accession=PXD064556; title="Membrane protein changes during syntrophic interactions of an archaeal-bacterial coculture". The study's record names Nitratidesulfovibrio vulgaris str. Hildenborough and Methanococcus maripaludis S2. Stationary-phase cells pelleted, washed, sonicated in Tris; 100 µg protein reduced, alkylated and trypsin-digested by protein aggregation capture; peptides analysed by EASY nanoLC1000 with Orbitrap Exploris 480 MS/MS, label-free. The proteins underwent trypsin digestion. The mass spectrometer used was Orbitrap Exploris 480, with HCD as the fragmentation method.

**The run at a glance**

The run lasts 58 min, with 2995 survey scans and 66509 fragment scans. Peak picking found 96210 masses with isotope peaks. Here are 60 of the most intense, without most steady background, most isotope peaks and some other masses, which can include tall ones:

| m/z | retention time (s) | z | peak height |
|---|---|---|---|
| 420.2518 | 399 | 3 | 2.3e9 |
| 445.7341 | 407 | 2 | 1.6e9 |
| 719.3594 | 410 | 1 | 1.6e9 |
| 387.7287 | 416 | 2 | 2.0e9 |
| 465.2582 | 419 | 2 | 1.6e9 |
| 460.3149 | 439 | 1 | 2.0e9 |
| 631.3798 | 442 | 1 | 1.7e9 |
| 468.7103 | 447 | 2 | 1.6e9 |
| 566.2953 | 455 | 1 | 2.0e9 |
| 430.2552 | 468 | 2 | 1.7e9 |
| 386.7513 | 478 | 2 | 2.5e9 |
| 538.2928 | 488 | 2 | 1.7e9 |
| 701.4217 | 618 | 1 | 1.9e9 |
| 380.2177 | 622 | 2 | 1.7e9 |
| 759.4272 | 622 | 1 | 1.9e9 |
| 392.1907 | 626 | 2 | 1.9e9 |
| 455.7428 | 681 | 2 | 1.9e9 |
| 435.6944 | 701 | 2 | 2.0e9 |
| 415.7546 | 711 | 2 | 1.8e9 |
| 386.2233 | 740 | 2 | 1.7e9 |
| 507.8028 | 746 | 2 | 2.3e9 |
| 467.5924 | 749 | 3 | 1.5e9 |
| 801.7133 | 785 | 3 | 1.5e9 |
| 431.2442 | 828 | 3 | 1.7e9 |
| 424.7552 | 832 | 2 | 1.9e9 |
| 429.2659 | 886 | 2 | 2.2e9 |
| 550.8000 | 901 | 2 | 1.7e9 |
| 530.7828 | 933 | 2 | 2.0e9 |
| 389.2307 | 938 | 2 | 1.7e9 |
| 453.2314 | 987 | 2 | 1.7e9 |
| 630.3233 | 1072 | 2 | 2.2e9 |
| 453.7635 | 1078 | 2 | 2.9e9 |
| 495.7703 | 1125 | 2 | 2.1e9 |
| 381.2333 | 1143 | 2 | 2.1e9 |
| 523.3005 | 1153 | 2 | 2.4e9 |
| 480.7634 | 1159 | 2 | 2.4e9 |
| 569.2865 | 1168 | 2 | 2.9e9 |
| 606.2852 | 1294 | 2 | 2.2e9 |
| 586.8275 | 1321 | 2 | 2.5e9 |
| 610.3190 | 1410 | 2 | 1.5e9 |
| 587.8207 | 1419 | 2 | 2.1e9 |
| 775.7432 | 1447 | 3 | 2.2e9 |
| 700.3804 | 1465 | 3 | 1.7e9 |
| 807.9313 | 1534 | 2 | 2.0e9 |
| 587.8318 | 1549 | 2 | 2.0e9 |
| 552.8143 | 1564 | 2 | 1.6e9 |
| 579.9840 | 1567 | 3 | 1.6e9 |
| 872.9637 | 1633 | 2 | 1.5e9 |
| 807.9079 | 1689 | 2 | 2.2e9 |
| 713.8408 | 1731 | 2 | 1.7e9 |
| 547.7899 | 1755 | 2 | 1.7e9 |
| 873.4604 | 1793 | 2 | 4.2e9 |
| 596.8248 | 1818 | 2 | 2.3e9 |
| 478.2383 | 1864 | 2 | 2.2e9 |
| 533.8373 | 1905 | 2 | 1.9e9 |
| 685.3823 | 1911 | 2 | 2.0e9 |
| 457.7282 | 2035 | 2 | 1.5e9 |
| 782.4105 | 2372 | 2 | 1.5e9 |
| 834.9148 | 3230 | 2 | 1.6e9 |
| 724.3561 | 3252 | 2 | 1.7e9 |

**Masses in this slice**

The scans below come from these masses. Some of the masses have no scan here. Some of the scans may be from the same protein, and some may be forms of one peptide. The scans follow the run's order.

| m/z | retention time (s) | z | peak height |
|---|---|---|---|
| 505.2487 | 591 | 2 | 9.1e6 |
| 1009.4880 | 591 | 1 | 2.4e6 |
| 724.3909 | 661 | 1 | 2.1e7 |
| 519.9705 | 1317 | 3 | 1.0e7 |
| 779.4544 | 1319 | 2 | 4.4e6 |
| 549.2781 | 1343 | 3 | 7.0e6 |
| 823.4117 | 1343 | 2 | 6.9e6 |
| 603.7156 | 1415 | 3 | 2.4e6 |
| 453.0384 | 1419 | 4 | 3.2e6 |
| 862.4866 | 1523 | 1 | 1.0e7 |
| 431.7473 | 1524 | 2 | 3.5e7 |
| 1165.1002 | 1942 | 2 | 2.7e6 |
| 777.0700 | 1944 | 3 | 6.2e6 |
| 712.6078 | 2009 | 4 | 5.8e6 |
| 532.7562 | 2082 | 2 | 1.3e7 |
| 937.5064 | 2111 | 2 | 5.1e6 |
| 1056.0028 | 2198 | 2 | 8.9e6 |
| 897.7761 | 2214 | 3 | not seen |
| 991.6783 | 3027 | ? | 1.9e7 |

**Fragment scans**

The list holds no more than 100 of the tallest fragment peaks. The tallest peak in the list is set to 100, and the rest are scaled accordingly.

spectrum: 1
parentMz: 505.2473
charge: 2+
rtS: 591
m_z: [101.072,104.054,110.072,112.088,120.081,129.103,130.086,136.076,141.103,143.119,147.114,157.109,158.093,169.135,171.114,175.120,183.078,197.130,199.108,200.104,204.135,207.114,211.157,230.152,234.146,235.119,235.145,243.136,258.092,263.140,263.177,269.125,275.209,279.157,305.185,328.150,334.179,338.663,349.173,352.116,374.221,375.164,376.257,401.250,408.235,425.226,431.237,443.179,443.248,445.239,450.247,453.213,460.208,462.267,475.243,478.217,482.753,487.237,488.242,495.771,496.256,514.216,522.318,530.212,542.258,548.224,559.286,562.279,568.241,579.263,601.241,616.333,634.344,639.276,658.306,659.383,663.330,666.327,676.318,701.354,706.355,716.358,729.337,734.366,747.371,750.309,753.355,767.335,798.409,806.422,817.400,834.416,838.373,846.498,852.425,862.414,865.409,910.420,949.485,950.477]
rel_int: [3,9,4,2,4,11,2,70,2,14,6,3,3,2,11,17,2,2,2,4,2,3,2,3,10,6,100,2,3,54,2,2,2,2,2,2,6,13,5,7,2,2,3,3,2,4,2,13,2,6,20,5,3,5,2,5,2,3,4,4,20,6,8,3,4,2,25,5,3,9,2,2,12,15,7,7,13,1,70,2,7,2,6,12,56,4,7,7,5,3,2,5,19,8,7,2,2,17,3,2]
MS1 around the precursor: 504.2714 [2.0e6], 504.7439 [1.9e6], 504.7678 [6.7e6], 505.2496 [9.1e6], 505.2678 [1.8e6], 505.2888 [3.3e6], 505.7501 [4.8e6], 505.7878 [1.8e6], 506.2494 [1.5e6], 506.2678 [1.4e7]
Interpretation: VYAPTEDSK
How sure: firm, 99%
Protein: Acetolactate synthase small subunit (ilvN, Q6LZH7, Methanococcus maripaludis)
Fragment assignments: 235.15 = a2; 136.08 = Y immonium; 676.32 = y6; 263.14 = b2; 910.42 = y8; 338.66 = y6^2; 443.18 = PTED internal; 129.10 = y1-H2O; 171.11 = PT-CO internal; 234.15 = y2; 579.26 = y5; 658.31 = y6-H2O; 334.18 = b3; 147.11 = y1; 478.22 = y4; 349.17 = y3; 530.21 = PTEDS internal; 460.21 = y4-H2O; 199.11 = PT internal; 130.09 = y1-NH3; 328.15 = PTE internal
Likely also present: RVSTDFQR (2+, m/z 504.77): 175.12 = y1; 450.25 = y3; 559.29 = b5; 666.33 = y5; 706.36 = b6; 753.36 = y6; 834.42 = b7; 852.43 = y7

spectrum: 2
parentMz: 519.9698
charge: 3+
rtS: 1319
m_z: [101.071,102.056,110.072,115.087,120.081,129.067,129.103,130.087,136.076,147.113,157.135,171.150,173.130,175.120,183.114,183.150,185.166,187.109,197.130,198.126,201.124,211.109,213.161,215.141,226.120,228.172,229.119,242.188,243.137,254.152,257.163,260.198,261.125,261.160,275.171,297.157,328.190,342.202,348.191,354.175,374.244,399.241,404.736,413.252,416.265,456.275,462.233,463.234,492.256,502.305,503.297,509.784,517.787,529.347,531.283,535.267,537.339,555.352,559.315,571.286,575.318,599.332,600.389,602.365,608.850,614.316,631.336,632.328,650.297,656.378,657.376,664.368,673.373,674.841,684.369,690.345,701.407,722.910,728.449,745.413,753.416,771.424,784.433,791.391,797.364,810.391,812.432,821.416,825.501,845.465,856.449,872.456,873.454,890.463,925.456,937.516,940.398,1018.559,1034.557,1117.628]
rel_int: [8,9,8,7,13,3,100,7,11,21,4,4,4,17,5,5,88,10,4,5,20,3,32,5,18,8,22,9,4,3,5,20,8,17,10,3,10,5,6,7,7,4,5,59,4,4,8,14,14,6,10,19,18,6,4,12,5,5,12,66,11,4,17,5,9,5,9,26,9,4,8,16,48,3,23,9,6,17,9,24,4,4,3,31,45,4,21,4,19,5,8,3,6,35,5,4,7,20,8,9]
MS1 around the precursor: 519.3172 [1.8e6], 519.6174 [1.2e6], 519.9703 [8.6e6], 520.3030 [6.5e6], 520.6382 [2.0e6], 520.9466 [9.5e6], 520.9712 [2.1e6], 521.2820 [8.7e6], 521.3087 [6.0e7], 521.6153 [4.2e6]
Interpretation: LVEVVKVTDLNSNK
How sure: firm, 99%
Protein: Acetolactate synthase small subunit (ilvN, Q6LZH7, Methanococcus maripaludis)
Fragment assignments: 129.10 = y1-H2O; 185.17 = a2; 673.37 = y12^2; 890.46 = y8; 213.16 = b2; 791.39 = y7; 147.11 = y1; 1018.56 = y9; 509.78 = y9^2; 722.91 = y13^2; 261.16 = y2; 664.37 = y12-H2O^2; 559.32 = y10^2; 575.32 = y5; 328.19 = VEV internal; 102.06 = E immonium; 608.85 = y11^2; 690.35 = y6; 1117.63 = y10; 462.23 = y4; 130.09 = y1-NH3; 348.19 = y3; 342.20 = b3; 872.46 = y8-H2O
Likely also present: RLEGDLQIEEVGAK (3+, m/z 519.62): 275.17 = y3; 374.24 = y4; 571.29 = b5; 632.33 = y6; 684.37 = b6; 745.41 = y7; 812.43 = b7

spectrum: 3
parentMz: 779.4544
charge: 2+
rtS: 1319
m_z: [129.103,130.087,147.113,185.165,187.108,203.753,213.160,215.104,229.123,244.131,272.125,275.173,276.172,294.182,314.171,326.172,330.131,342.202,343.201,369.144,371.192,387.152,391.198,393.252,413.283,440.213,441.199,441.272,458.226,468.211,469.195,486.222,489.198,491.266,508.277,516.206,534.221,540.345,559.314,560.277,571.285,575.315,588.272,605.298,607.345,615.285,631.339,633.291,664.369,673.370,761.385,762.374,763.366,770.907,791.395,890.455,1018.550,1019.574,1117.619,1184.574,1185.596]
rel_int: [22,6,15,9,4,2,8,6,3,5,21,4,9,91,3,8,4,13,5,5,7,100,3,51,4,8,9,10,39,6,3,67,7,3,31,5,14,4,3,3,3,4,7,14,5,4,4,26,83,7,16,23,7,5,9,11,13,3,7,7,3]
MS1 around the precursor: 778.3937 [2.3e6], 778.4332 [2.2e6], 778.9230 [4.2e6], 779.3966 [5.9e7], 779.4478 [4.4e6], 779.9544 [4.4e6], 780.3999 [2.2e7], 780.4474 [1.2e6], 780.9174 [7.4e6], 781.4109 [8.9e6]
The same neutral mass as scan 2, in a different charge state and at about the same time. The peaks in common include that scan's y1, y5, y7, y8, y9, y10, y10^2 and y12^2.
Interpretation: LVEVVKVTDLNSNK
How sure: firm, 99%
Protein: Acetolactate synthase small subunit (ilvN, Q6LZH7, Methanococcus maripaludis)
Fragment assignments: 664.37 = y12-H2O^2; 129.10 = y1-H2O; 147.11 = y1; 342.20 = b3; 1018.55 = y9; 890.46 = y8; 441.27 = b4; 791.40 = y7; 185.17 = a2; 213.16 = b2; 1117.62 = y10; 673.37 = y12^2; 130.09 = y1-NH3; 244.13 = y2-NH3; 575.32 = y5; 540.35 = b5; 559.31 = y10^2

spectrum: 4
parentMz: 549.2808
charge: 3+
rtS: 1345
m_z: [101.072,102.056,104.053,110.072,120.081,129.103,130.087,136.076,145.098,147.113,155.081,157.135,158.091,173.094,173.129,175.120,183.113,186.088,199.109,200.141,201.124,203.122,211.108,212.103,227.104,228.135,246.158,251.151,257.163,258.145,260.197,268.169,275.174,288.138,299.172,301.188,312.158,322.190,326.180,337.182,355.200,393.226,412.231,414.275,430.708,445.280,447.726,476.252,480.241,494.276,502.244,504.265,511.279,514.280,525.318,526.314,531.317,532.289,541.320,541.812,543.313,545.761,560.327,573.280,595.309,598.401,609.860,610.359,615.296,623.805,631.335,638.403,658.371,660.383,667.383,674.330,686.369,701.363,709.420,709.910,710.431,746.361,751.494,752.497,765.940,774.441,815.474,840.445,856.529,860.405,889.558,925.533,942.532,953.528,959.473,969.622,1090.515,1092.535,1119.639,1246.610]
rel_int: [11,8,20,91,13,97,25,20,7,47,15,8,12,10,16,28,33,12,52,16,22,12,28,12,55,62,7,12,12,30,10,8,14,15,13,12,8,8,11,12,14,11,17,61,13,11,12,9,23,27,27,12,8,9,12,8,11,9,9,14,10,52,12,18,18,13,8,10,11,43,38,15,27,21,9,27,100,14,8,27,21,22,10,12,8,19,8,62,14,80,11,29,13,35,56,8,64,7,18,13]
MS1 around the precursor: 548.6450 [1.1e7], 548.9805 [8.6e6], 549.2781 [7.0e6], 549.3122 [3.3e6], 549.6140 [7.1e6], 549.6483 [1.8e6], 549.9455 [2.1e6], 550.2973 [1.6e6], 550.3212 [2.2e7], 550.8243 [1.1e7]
Interpretation: LNATGVMVNDHTAFR
How sure: firm, 99%
Protein: Aldehyde dehydrogenase (NADP) family protein (DVU_3294, Q725Y0, Nitratidesulfovibrio vulgaris)
Fragment assignments: 110.07 = H immonium; 860.41 = y7; 1090.52 = y9; 228.14 = b2; 959.47 = y8; 545.76 = y9^2; 623.81 = y11^2; 631.34 = y5; 258.15 = TGV internal; 211.11 = b2-NH3; 175.12 = y1; 674.33 = y12^2; 494.28 = y4; 480.24 = y8^2; 746.36 = y6; 104.05 = M immonium; 200.14 = a2; 288.14 = GVM internal; 430.71 = y7^2; 299.17 = b3; 120.08 = F immonium; 1246.61 = y11; 158.09 = y1-NH3; 393.23 = y3; 615.30 = y11-NH3^2; 322.19 = y2

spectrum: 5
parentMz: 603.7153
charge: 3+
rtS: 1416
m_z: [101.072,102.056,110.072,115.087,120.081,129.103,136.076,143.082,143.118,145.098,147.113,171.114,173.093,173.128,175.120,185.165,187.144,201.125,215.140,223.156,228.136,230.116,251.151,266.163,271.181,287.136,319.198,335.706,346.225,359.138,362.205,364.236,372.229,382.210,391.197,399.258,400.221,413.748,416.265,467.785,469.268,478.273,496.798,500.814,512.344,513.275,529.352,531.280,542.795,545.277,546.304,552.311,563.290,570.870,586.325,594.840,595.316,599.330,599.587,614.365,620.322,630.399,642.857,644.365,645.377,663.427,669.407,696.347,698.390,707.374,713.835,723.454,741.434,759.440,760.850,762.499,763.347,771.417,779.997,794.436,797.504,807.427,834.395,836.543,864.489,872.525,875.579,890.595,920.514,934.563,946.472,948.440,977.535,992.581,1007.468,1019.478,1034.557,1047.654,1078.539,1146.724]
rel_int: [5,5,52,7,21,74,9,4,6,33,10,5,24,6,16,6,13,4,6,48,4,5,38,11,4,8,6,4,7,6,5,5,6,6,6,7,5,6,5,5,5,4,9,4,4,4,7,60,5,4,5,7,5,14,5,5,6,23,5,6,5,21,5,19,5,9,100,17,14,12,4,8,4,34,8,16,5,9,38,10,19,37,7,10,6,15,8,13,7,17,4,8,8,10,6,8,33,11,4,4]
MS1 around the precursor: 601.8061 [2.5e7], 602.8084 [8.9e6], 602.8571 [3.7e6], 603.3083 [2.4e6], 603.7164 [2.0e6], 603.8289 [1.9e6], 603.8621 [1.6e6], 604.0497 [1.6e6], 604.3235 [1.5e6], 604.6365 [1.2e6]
Interpretation: HIISVLVLHKPGVLQR
How sure: firm, 99%
Protein: Acetolactate synthase small subunit (ilvN, Q6LZH7, Methanococcus maripaludis)
Fragment assignments: 669.41 = y6; 110.07 = H immonium; 223.16 = a2; 780.00 = y14^2; 251.15 = b2; 630.40 = y11^2; 797.50 = y7; 934.56 = y8; 175.12 = y1; 762.50 = b7; 570.87 = b10^2; 1047.65 = y9; 836.54 = y15^2; 663.43 = b6; 723.45 = y13^2; 875.58 = b8; 346.23 = b3-H2O; 399.26 = y7^2; 364.24 = b3; 101.07 = Q immonium; 416.27 = y3; 467.79 = y8^2; 1146.72 = y10
Likely also present: TAGGLYIPDTAK (2+, m/z 603.83): 147.11 = y1; 173.09 = b2; 230.12 = b3; 287.14 = b4; 319.20 = y3; 400.22 = b5; 531.28 = y5; 644.37 = y6; 807.43 = y7; 920.51 = y8; 977.54 = y9; 1034.56 = y10

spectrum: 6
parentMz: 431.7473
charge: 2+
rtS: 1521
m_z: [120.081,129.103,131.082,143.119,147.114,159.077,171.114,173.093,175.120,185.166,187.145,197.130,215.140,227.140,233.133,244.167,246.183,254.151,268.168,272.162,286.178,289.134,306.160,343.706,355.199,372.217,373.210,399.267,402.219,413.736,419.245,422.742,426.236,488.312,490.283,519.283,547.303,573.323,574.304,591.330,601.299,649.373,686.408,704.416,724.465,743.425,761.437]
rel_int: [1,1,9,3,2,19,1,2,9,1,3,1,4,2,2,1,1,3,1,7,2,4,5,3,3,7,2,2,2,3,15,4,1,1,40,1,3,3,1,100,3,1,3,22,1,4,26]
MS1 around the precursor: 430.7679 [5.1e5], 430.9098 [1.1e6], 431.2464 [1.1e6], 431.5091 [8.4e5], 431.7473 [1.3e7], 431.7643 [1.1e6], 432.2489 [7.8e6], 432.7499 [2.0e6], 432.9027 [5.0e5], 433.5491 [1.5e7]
Interpretation: TGLTALMR
How sure: firm, 99%
Protein: Acetolactate synthase small subunit (ilvN, Q6LZH7, Methanococcus maripaludis)
Fragment assignments: 591.33 = y5; 490.28 = y4; 761.44 = y7; 704.42 = y6; 159.08 = b2; 419.25 = y3; 175.12 = y1; 131.08 = a2; 272.16 = b3; 372.22 = y7-H2O^2; 306.16 = y2; 422.74 = precursor-H2O^2; 289.13 = y2-NH3; 215.14 = LT internal; 743.43 = y7-H2O; 343.71 = y6-H2O^2; 355.20 = b4-H2O; 187.15 = LT-CO internal; 254.15 = b3-H2O; 686.41 = y6-H2O; 143.12 = GL-CO internal; 573.32 = y5-H2O; 373.21 = b4; 402.22 = y3-NH3; 286.18 = LTA internal; 173.09 = TA internal; 197.13 = LT-H2O internal; 244.17 = a3; 574.30 = y5-NH3; 426.24 = b5-H2O; 171.11 = GL internal; 268.17 = LTA-H2O internal

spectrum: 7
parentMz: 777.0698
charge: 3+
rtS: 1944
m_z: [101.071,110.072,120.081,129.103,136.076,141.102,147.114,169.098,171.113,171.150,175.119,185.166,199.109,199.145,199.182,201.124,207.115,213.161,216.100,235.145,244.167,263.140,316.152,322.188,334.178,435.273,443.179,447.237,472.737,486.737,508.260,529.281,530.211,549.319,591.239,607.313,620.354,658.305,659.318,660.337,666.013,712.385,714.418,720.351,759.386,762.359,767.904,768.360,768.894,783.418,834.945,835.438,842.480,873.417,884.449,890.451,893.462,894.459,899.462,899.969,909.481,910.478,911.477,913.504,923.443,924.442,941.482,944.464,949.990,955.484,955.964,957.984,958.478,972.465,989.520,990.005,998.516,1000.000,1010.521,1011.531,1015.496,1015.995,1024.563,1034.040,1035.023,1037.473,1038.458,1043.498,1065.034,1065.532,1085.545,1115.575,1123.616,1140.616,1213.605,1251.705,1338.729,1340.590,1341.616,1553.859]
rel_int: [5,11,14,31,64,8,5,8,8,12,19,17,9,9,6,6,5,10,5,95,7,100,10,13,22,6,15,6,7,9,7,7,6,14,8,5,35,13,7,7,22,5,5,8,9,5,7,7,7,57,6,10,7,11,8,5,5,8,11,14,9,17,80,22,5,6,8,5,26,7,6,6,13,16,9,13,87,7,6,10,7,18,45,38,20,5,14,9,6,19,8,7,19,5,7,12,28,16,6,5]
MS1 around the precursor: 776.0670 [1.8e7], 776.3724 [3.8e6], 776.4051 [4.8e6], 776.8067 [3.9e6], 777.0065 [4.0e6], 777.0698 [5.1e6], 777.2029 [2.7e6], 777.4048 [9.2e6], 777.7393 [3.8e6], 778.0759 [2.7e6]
Against scan 1, this peptide measures about 1319.71 Da heavier. The peaks in common include that scan's b2 and b3. Moved by the same mass, divided by the ion's charge: scan 1's y2 to 1553.86 (y13 here), y6^2 to 998.52 (y17^2 here).
Interpretation: VYAPTEDSKSQVIQYANIFR
How sure: firm, 99%
Protein: Acetolactate synthase small subunit (ilvN, Q6LZH7, Methanococcus maripaludis)
Fragment assignments: 263.14 = b2; 235.15 = a2; 998.52 = y17^2; 911.48 = y7; 136.08 = Y immonium; 783.42 = y6; 1024.56 = y8; 1034.04 = y18^2; 620.35 = y5; 1338.73 = y11; 949.99 = y16^2; 334.18 = b3; 666.01 = y17^3; 175.12 = y1; 1123.62 = y9; 185.17 = VI-CO internal; 443.18 = PTED internal; 120.08 = F immonium; 899.97 = y15^2 M+1; 549.32 = y4; 990.01 = y17-NH3^2; 322.19 = y2; 658.31 = PTEDSK internal; 1251.71 = y10; 899.46 = y15^2; 213.16 = VI internal; 989.52 = y17-H2O^2; 199.11 = PT internal; 894.46 = y7-NH3; 169.10 = AP internal; 171.11 = PT-CO internal; 141.10 = AP-CO internal; 941.48 = y16-NH3^2; 1115.58 = y19^2; 530.21 = PTEDS internal; 834.95 = y14^2; 435.27 = y3; 216.10 = SQ internal; 101.07 = Q immonium; 1553.86 = y13; 890.45 = y15-H2O^2

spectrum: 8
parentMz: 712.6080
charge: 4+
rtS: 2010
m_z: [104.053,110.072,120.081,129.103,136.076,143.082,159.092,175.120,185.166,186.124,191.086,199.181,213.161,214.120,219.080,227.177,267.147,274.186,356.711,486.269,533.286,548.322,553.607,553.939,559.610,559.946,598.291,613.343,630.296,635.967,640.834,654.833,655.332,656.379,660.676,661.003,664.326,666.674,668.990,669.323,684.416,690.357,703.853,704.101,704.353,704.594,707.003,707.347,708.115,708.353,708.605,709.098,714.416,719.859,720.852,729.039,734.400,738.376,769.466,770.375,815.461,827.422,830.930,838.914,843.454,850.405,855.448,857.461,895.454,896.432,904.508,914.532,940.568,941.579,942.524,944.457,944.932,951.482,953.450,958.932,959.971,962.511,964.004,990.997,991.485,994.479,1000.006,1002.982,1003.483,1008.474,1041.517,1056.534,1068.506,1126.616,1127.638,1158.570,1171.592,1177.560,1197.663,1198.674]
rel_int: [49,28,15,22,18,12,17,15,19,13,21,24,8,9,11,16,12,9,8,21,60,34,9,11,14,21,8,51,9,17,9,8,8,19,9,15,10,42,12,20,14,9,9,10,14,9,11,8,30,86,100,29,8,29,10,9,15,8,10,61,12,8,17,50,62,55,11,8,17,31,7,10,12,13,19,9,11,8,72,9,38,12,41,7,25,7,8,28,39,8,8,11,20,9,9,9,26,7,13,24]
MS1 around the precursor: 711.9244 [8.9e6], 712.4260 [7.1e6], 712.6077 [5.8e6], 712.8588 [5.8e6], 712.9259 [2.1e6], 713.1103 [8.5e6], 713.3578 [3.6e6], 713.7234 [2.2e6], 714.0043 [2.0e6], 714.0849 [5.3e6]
Interpretation: RLNATGVMVNDHTAFRVDWMPFGGR
How sure: firm, 99%
Protein: Aldehyde dehydrogenase (NADP) family protein (DVU_3294, Q725Y0, Nitratidesulfovibrio vulgaris)
Fragment assignments: 708.61 = precursor-NH3^4 M+1; 708.35 = precursor-NH3^4; 953.45 = y16^2; 843.45 = b8; 770.38 = y13^2; 533.29 = y5; 850.41 = y7; 613.34 = b6; 838.91 = y14^2; 104.05 = M immonium; 666.67 = b18^3; 1003.48 = y17^2 M+1; 896.43 = y15^2; 719.86 = y12^2; 110.07 = H immonium; 1002.98 = y17^2; 1171.59 = b11; 559.95 = y14^3 M+1; 1068.51 = y18^2; 669.32 = y17^3 M+1; 942.52 = b9; 635.97 = y16^3; 159.09 = W immonium; 120.08 = F immonium; 175.12 = y1; 559.61 = y14^3; 186.12 = VN-CO internal; 267.15 = y5^2; 815.46 = a8; 668.99 = y17^3; 944.93 = y16-NH3^2; 914.53 = a9; 664.33 = y6; 214.12 = VN internal; 356.71 = b7^2; 655.33 = b12^2 M+1; 654.83 = b12^2; 991.00 = b18-NH3^2; 994.48 = y17-NH3^2

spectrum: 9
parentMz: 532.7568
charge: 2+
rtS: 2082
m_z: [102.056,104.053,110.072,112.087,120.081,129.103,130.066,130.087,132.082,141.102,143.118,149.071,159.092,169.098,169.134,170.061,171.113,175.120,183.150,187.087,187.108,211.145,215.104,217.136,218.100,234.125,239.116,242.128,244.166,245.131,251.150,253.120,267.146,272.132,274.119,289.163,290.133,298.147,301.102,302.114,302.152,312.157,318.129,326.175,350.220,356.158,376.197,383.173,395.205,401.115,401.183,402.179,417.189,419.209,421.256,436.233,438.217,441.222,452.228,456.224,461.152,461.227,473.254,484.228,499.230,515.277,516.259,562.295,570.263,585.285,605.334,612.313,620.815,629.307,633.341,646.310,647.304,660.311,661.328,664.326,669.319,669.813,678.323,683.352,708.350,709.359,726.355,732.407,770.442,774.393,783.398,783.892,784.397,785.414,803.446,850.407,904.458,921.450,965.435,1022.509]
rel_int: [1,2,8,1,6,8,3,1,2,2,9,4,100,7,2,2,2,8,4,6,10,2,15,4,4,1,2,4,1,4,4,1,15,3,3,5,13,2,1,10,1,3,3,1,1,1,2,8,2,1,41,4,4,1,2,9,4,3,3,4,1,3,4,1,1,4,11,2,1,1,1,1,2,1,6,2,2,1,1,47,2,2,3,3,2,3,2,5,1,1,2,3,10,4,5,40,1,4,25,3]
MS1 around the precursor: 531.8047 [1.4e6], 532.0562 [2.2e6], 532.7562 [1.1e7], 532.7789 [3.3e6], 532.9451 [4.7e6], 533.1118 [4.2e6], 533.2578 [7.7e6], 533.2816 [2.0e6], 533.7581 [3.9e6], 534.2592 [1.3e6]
Compared with scan 8, this peptide measures about 1782.90 Da lighter. The peaks in common include that scan's y1, y5^2, y6 and y7.
Interpretation: VDWMPFGGR
How sure: firm, 99%
Protein: Aldehyde dehydrogenase (NADP) family protein (DVU_3294, Q725Y0, Nitratidesulfovibrio vulgaris)
Fragment assignments: 159.09 = W immonium; 664.33 = y6; 401.18 = b3; 850.41 = y7; 965.44 = y8; 267.15 = y5^2; 215.10 = b2; 290.13 = WM-CO internal; 516.26 = y5-NH3; 302.11 = DW internal; 187.11 = a2; 436.23 = y4; 383.17 = b3-H2O; 175.12 = y1; 120.08 = F immonium; 289.16 = y3; 417.19 = y7-NH3^2; 217.14 = PF-CO internal; 245.13 = PF internal; 274.12 = DW-CO internal; 318.13 = WM internal; 104.05 = M immonium; 647.30 = y6-NH3; 302.15 = PFG internal; 419.21 = y4-NH3; 112.09 = R-NH3 immonium

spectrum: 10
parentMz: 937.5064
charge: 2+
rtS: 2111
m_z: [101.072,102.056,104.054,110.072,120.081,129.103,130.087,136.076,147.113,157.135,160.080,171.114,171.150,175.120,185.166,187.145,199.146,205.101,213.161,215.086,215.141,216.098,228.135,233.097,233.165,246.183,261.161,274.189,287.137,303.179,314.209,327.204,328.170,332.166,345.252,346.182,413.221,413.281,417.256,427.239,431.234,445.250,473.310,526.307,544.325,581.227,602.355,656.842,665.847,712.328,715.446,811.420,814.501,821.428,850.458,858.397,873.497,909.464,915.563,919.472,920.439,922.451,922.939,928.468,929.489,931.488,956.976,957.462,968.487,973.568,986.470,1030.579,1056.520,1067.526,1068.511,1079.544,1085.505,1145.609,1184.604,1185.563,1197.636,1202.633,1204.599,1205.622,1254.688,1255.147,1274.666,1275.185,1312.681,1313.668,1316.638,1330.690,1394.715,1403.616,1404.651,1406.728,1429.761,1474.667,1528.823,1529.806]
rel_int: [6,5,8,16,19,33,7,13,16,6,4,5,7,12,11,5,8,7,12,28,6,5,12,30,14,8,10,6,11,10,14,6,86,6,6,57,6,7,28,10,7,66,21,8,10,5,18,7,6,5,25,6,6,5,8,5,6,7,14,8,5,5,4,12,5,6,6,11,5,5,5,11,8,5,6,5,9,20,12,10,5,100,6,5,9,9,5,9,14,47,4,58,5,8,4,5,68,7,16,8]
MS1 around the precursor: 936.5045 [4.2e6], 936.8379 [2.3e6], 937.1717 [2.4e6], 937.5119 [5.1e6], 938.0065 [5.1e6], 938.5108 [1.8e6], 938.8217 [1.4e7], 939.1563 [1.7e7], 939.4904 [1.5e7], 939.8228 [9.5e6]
Interpretation: MTIVVQGDDTVLEQVVK
How sure: firm, 99%
Protein: Acetolactate synthase small subunit (ilvN, Q6LZH7, Methanococcus maripaludis)
Fragment assignments: 1202.63 = y11; 328.17 = b3-H2O; 1429.76 = y13; 445.25 = b4; 1330.69 = y12; 346.18 = b3; 1313.67 = y12-NH3; 129.10 = y1-H2O; 233.10 = b2; 417.26 = a4; 215.09 = b2-H2O; 715.45 = y6; 473.31 = y4; 1145.61 = y10; 602.36 = y5; 147.11 = y1; 1528.82 = y14; 1312.68 = y12-H2O; 314.21 = TIV internal; 915.56 = y8; 228.14 = VQ internal; 213.16 = IV internal; 1030.58 = y9; 185.17 = IV-CO internal; 544.33 = b5; 427.24 = b4-H2O; 246.18 = y2; 104.05 = M immonium; 526.31 = b5-H2O; 199.15 = VV internal; 205.10 = a2; 656.84 = y12-H2O^2; 413.28 = TIVV internal; 130.09 = y1-NH3; 171.15 = VV-CO internal; 814.50 = y7; 327.20 = VVQ internal; 665.85 = y12^2; 215.14 = TI internal; 345.25 = y3; 101.07 = Q immonium; 102.06 = E immonium; 187.15 = TI-CO internal

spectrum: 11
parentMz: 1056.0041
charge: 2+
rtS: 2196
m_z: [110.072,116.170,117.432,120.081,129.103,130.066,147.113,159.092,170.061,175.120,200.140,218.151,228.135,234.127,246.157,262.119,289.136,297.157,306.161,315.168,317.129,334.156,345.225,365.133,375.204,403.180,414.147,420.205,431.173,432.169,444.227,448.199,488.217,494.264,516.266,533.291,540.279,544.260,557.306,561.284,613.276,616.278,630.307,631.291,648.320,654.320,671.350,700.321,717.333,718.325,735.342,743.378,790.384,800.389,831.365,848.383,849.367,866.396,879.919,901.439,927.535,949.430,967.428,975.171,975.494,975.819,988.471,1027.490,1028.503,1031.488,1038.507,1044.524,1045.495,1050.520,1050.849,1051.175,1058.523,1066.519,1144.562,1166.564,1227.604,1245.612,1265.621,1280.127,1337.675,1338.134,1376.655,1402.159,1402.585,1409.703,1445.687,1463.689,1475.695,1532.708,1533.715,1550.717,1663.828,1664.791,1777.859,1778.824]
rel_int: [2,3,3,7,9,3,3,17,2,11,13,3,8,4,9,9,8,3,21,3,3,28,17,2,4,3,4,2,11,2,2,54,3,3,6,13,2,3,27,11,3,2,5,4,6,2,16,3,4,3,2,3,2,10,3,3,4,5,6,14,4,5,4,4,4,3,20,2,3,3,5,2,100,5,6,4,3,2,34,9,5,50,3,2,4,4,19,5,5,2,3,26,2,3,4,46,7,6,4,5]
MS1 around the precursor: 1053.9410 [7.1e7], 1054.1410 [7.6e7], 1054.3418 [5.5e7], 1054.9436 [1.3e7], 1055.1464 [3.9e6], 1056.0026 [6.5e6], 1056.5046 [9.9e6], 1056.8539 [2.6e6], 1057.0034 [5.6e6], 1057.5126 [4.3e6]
Interpretation: WFNISSMTVGSTENPDVAR
How sure: firm, 99%
Protein: Acetolactate synthase small subunit (ilvN, Q6LZH7, Methanococcus maripaludis)
Fragment assignments: 1045.50 = y10; 448.20 = b3; 1245.61 = y12; 1550.72 = y15; 1144.56 = y11; 334.16 = b2; 557.31 = y5; 1463.69 = y14; 306.16 = a2; 988.47 = y9; 1376.66 = y13; 345.23 = y3; 159.09 = W immonium; 671.35 = y6; 901.44 = y8; 533.29 = a4; 200.14 = NI-CO internal; 431.17 = b3-NH3; 561.28 = b4; 175.12 = y1; 800.39 = y7; 262.12 = FN internal; 246.16 = y2; 228.14 = NI internal; 120.08 = F immonium; 648.32 = b5; 1227.60 = y12-H2O; 866.40 = b7; 949.43 = b8-H2O; 630.31 = b5-H2O; 1777.86 = y17; 631.29 = b5-NH3; 717.33 = b6-H2O; 967.43 = b8; 1533.72 = y15-H2O M+1; 849.37 = b7-NH3; 375.20 = FNI internal; 1532.71 = y15-H2O; 315.17 = NIS internal; 848.38 = b7-H2O; 718.33 = b6-NH3; 297.16 = NIS-H2O internal; 544.26 = b4-NH3; 1445.69 = y14-H2O; 735.34 = b6; 1027.49 = y10-H2O; 420.21 = a3; 654.32 = y6-NH3; 540.28 = y5-NH3

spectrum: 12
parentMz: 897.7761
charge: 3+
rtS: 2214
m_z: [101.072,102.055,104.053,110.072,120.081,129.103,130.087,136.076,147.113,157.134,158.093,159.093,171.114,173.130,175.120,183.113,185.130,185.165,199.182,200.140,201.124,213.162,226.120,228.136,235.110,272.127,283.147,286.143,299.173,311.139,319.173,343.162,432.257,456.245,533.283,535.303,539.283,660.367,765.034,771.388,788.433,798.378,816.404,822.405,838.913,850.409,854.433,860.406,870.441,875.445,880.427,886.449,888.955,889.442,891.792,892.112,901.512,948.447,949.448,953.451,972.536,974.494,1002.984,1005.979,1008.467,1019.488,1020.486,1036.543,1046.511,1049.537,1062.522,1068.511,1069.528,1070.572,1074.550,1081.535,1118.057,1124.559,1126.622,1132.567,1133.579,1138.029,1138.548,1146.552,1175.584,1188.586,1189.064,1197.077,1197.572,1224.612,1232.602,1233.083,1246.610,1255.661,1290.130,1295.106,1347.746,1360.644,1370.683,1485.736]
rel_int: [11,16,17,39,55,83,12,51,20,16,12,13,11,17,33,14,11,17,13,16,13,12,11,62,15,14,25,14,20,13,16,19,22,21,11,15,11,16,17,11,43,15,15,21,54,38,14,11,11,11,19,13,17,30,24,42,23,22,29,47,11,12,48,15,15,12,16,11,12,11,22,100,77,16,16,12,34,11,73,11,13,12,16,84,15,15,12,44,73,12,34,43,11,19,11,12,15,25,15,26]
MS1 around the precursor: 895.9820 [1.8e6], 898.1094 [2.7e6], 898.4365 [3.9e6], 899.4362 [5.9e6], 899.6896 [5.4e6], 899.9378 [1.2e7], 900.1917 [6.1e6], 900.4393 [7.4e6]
Relative to scan 8, this peptide measures about 156.10 Da lighter. Recurring here: that scan's y1, y5, y7, y14^2, y16^2, y17^2 and y18^2.
Interpretation: LNATGVMVNDHTAFRVDWMPFGGR
How sure: good, 90%
Protein: Aldehyde dehydrogenase (NADP) family protein (DVU_3294, Q725Y0, Nitratidesulfovibrio vulgaris)
Fragment assignments: 1068.51 = y18^2; 1146.55 = y20^2; 1197.57 = y21^2 M+1; 228.14 = b2; 120.08 = F immonium; 838.91 = y14^2; 1002.98 = y17^2; 953.45 = y16^2; 1197.08 = y21^2; 110.07 = H immonium; 850.41 = y7; 1232.60 = y22^2; 175.12 = y1; 299.17 = b3; 104.05 = M immonium; 200.14 = a2; 1005.98 = b18-NH3^2; 159.09 = W immonium; 1138.03 = y20-NH3^2; 158.09 = y1-NH3; 539.28 = b6-NH3; 533.28 = y5
Likely also present: YFDDEGPAIQEVLSGR (2+, m/z 898.43): 311.14 = b2; 319.17 = y3; 432.26 = y4; 660.37 = y6; 788.43 = y7; 901.51 = y8; 1126.62 = y11; 1485.74 = y14

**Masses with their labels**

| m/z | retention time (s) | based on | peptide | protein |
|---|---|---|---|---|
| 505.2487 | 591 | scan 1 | VYAPTEDSK | ilvN |
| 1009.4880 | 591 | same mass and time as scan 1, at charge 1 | VYAPTEDSK | ilvN |
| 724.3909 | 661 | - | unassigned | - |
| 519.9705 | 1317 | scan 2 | LVEVVKVTDLNSNK | ilvN |
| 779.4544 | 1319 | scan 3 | LVEVVKVTDLNSNK | ilvN |
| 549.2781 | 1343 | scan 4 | LNATGVMVNDHTAFR | Aldehyde dehydrogenase (NADP) family protein (Q725Y0) |
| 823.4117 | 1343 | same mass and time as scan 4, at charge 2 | LNATGVMVNDHTAFR | Aldehyde dehydrogenase (NADP) family protein (Q725Y0) |
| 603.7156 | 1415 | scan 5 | HIISVLVLHKPGVLQR | ilvN |
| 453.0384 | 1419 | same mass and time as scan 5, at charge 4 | HIISVLVLHKPGVLQR | ilvN |
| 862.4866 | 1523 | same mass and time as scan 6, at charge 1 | TGLTALMR | ilvN |
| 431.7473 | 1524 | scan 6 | TGLTALMR | ilvN |
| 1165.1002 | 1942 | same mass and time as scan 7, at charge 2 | VYAPTEDSKSQVIQYANIFR | ilvN |
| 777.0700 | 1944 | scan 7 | VYAPTEDSKSQVIQYANIFR | ilvN |
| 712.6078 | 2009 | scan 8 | RLNATGVMVNDHTAFRVDWMPFGGR | Aldehyde dehydrogenase (NADP) family protein (Q725Y0) |
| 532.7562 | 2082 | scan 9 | VDWMPFGGR | Aldehyde dehydrogenase (NADP) family protein (Q725Y0) |
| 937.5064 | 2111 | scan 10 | MTIVVQGDDTVLEQVVK | ilvN |
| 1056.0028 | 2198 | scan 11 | WFNISSMTVGSTENPDVAR | ilvN |
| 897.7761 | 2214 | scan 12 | LNATGVMVNDHTAFRVDWMPFGGR | Aldehyde dehydrogenase (NADP) family protein (Q725Y0) |
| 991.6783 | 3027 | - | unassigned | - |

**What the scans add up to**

- Scans 1, 2, 3, 5, 6, 7, 10 and 11: 7 peptides of Acetolactate synthase small subunit (ilvN, Q6LZH7, Methanococcus maripaludis). These scans cover residues 5-20, 29-64, 69-82, 93-112 and 152-159 of its 169 residues.
- Scans 4, 8, 9 and 12: 4 peptides of Aldehyde dehydrogenase (NADP) family protein (DVU_3294, Q725Y0, Nitratidesulfovibrio vulgaris). These scans cover residues 409-433 of its 464 residues.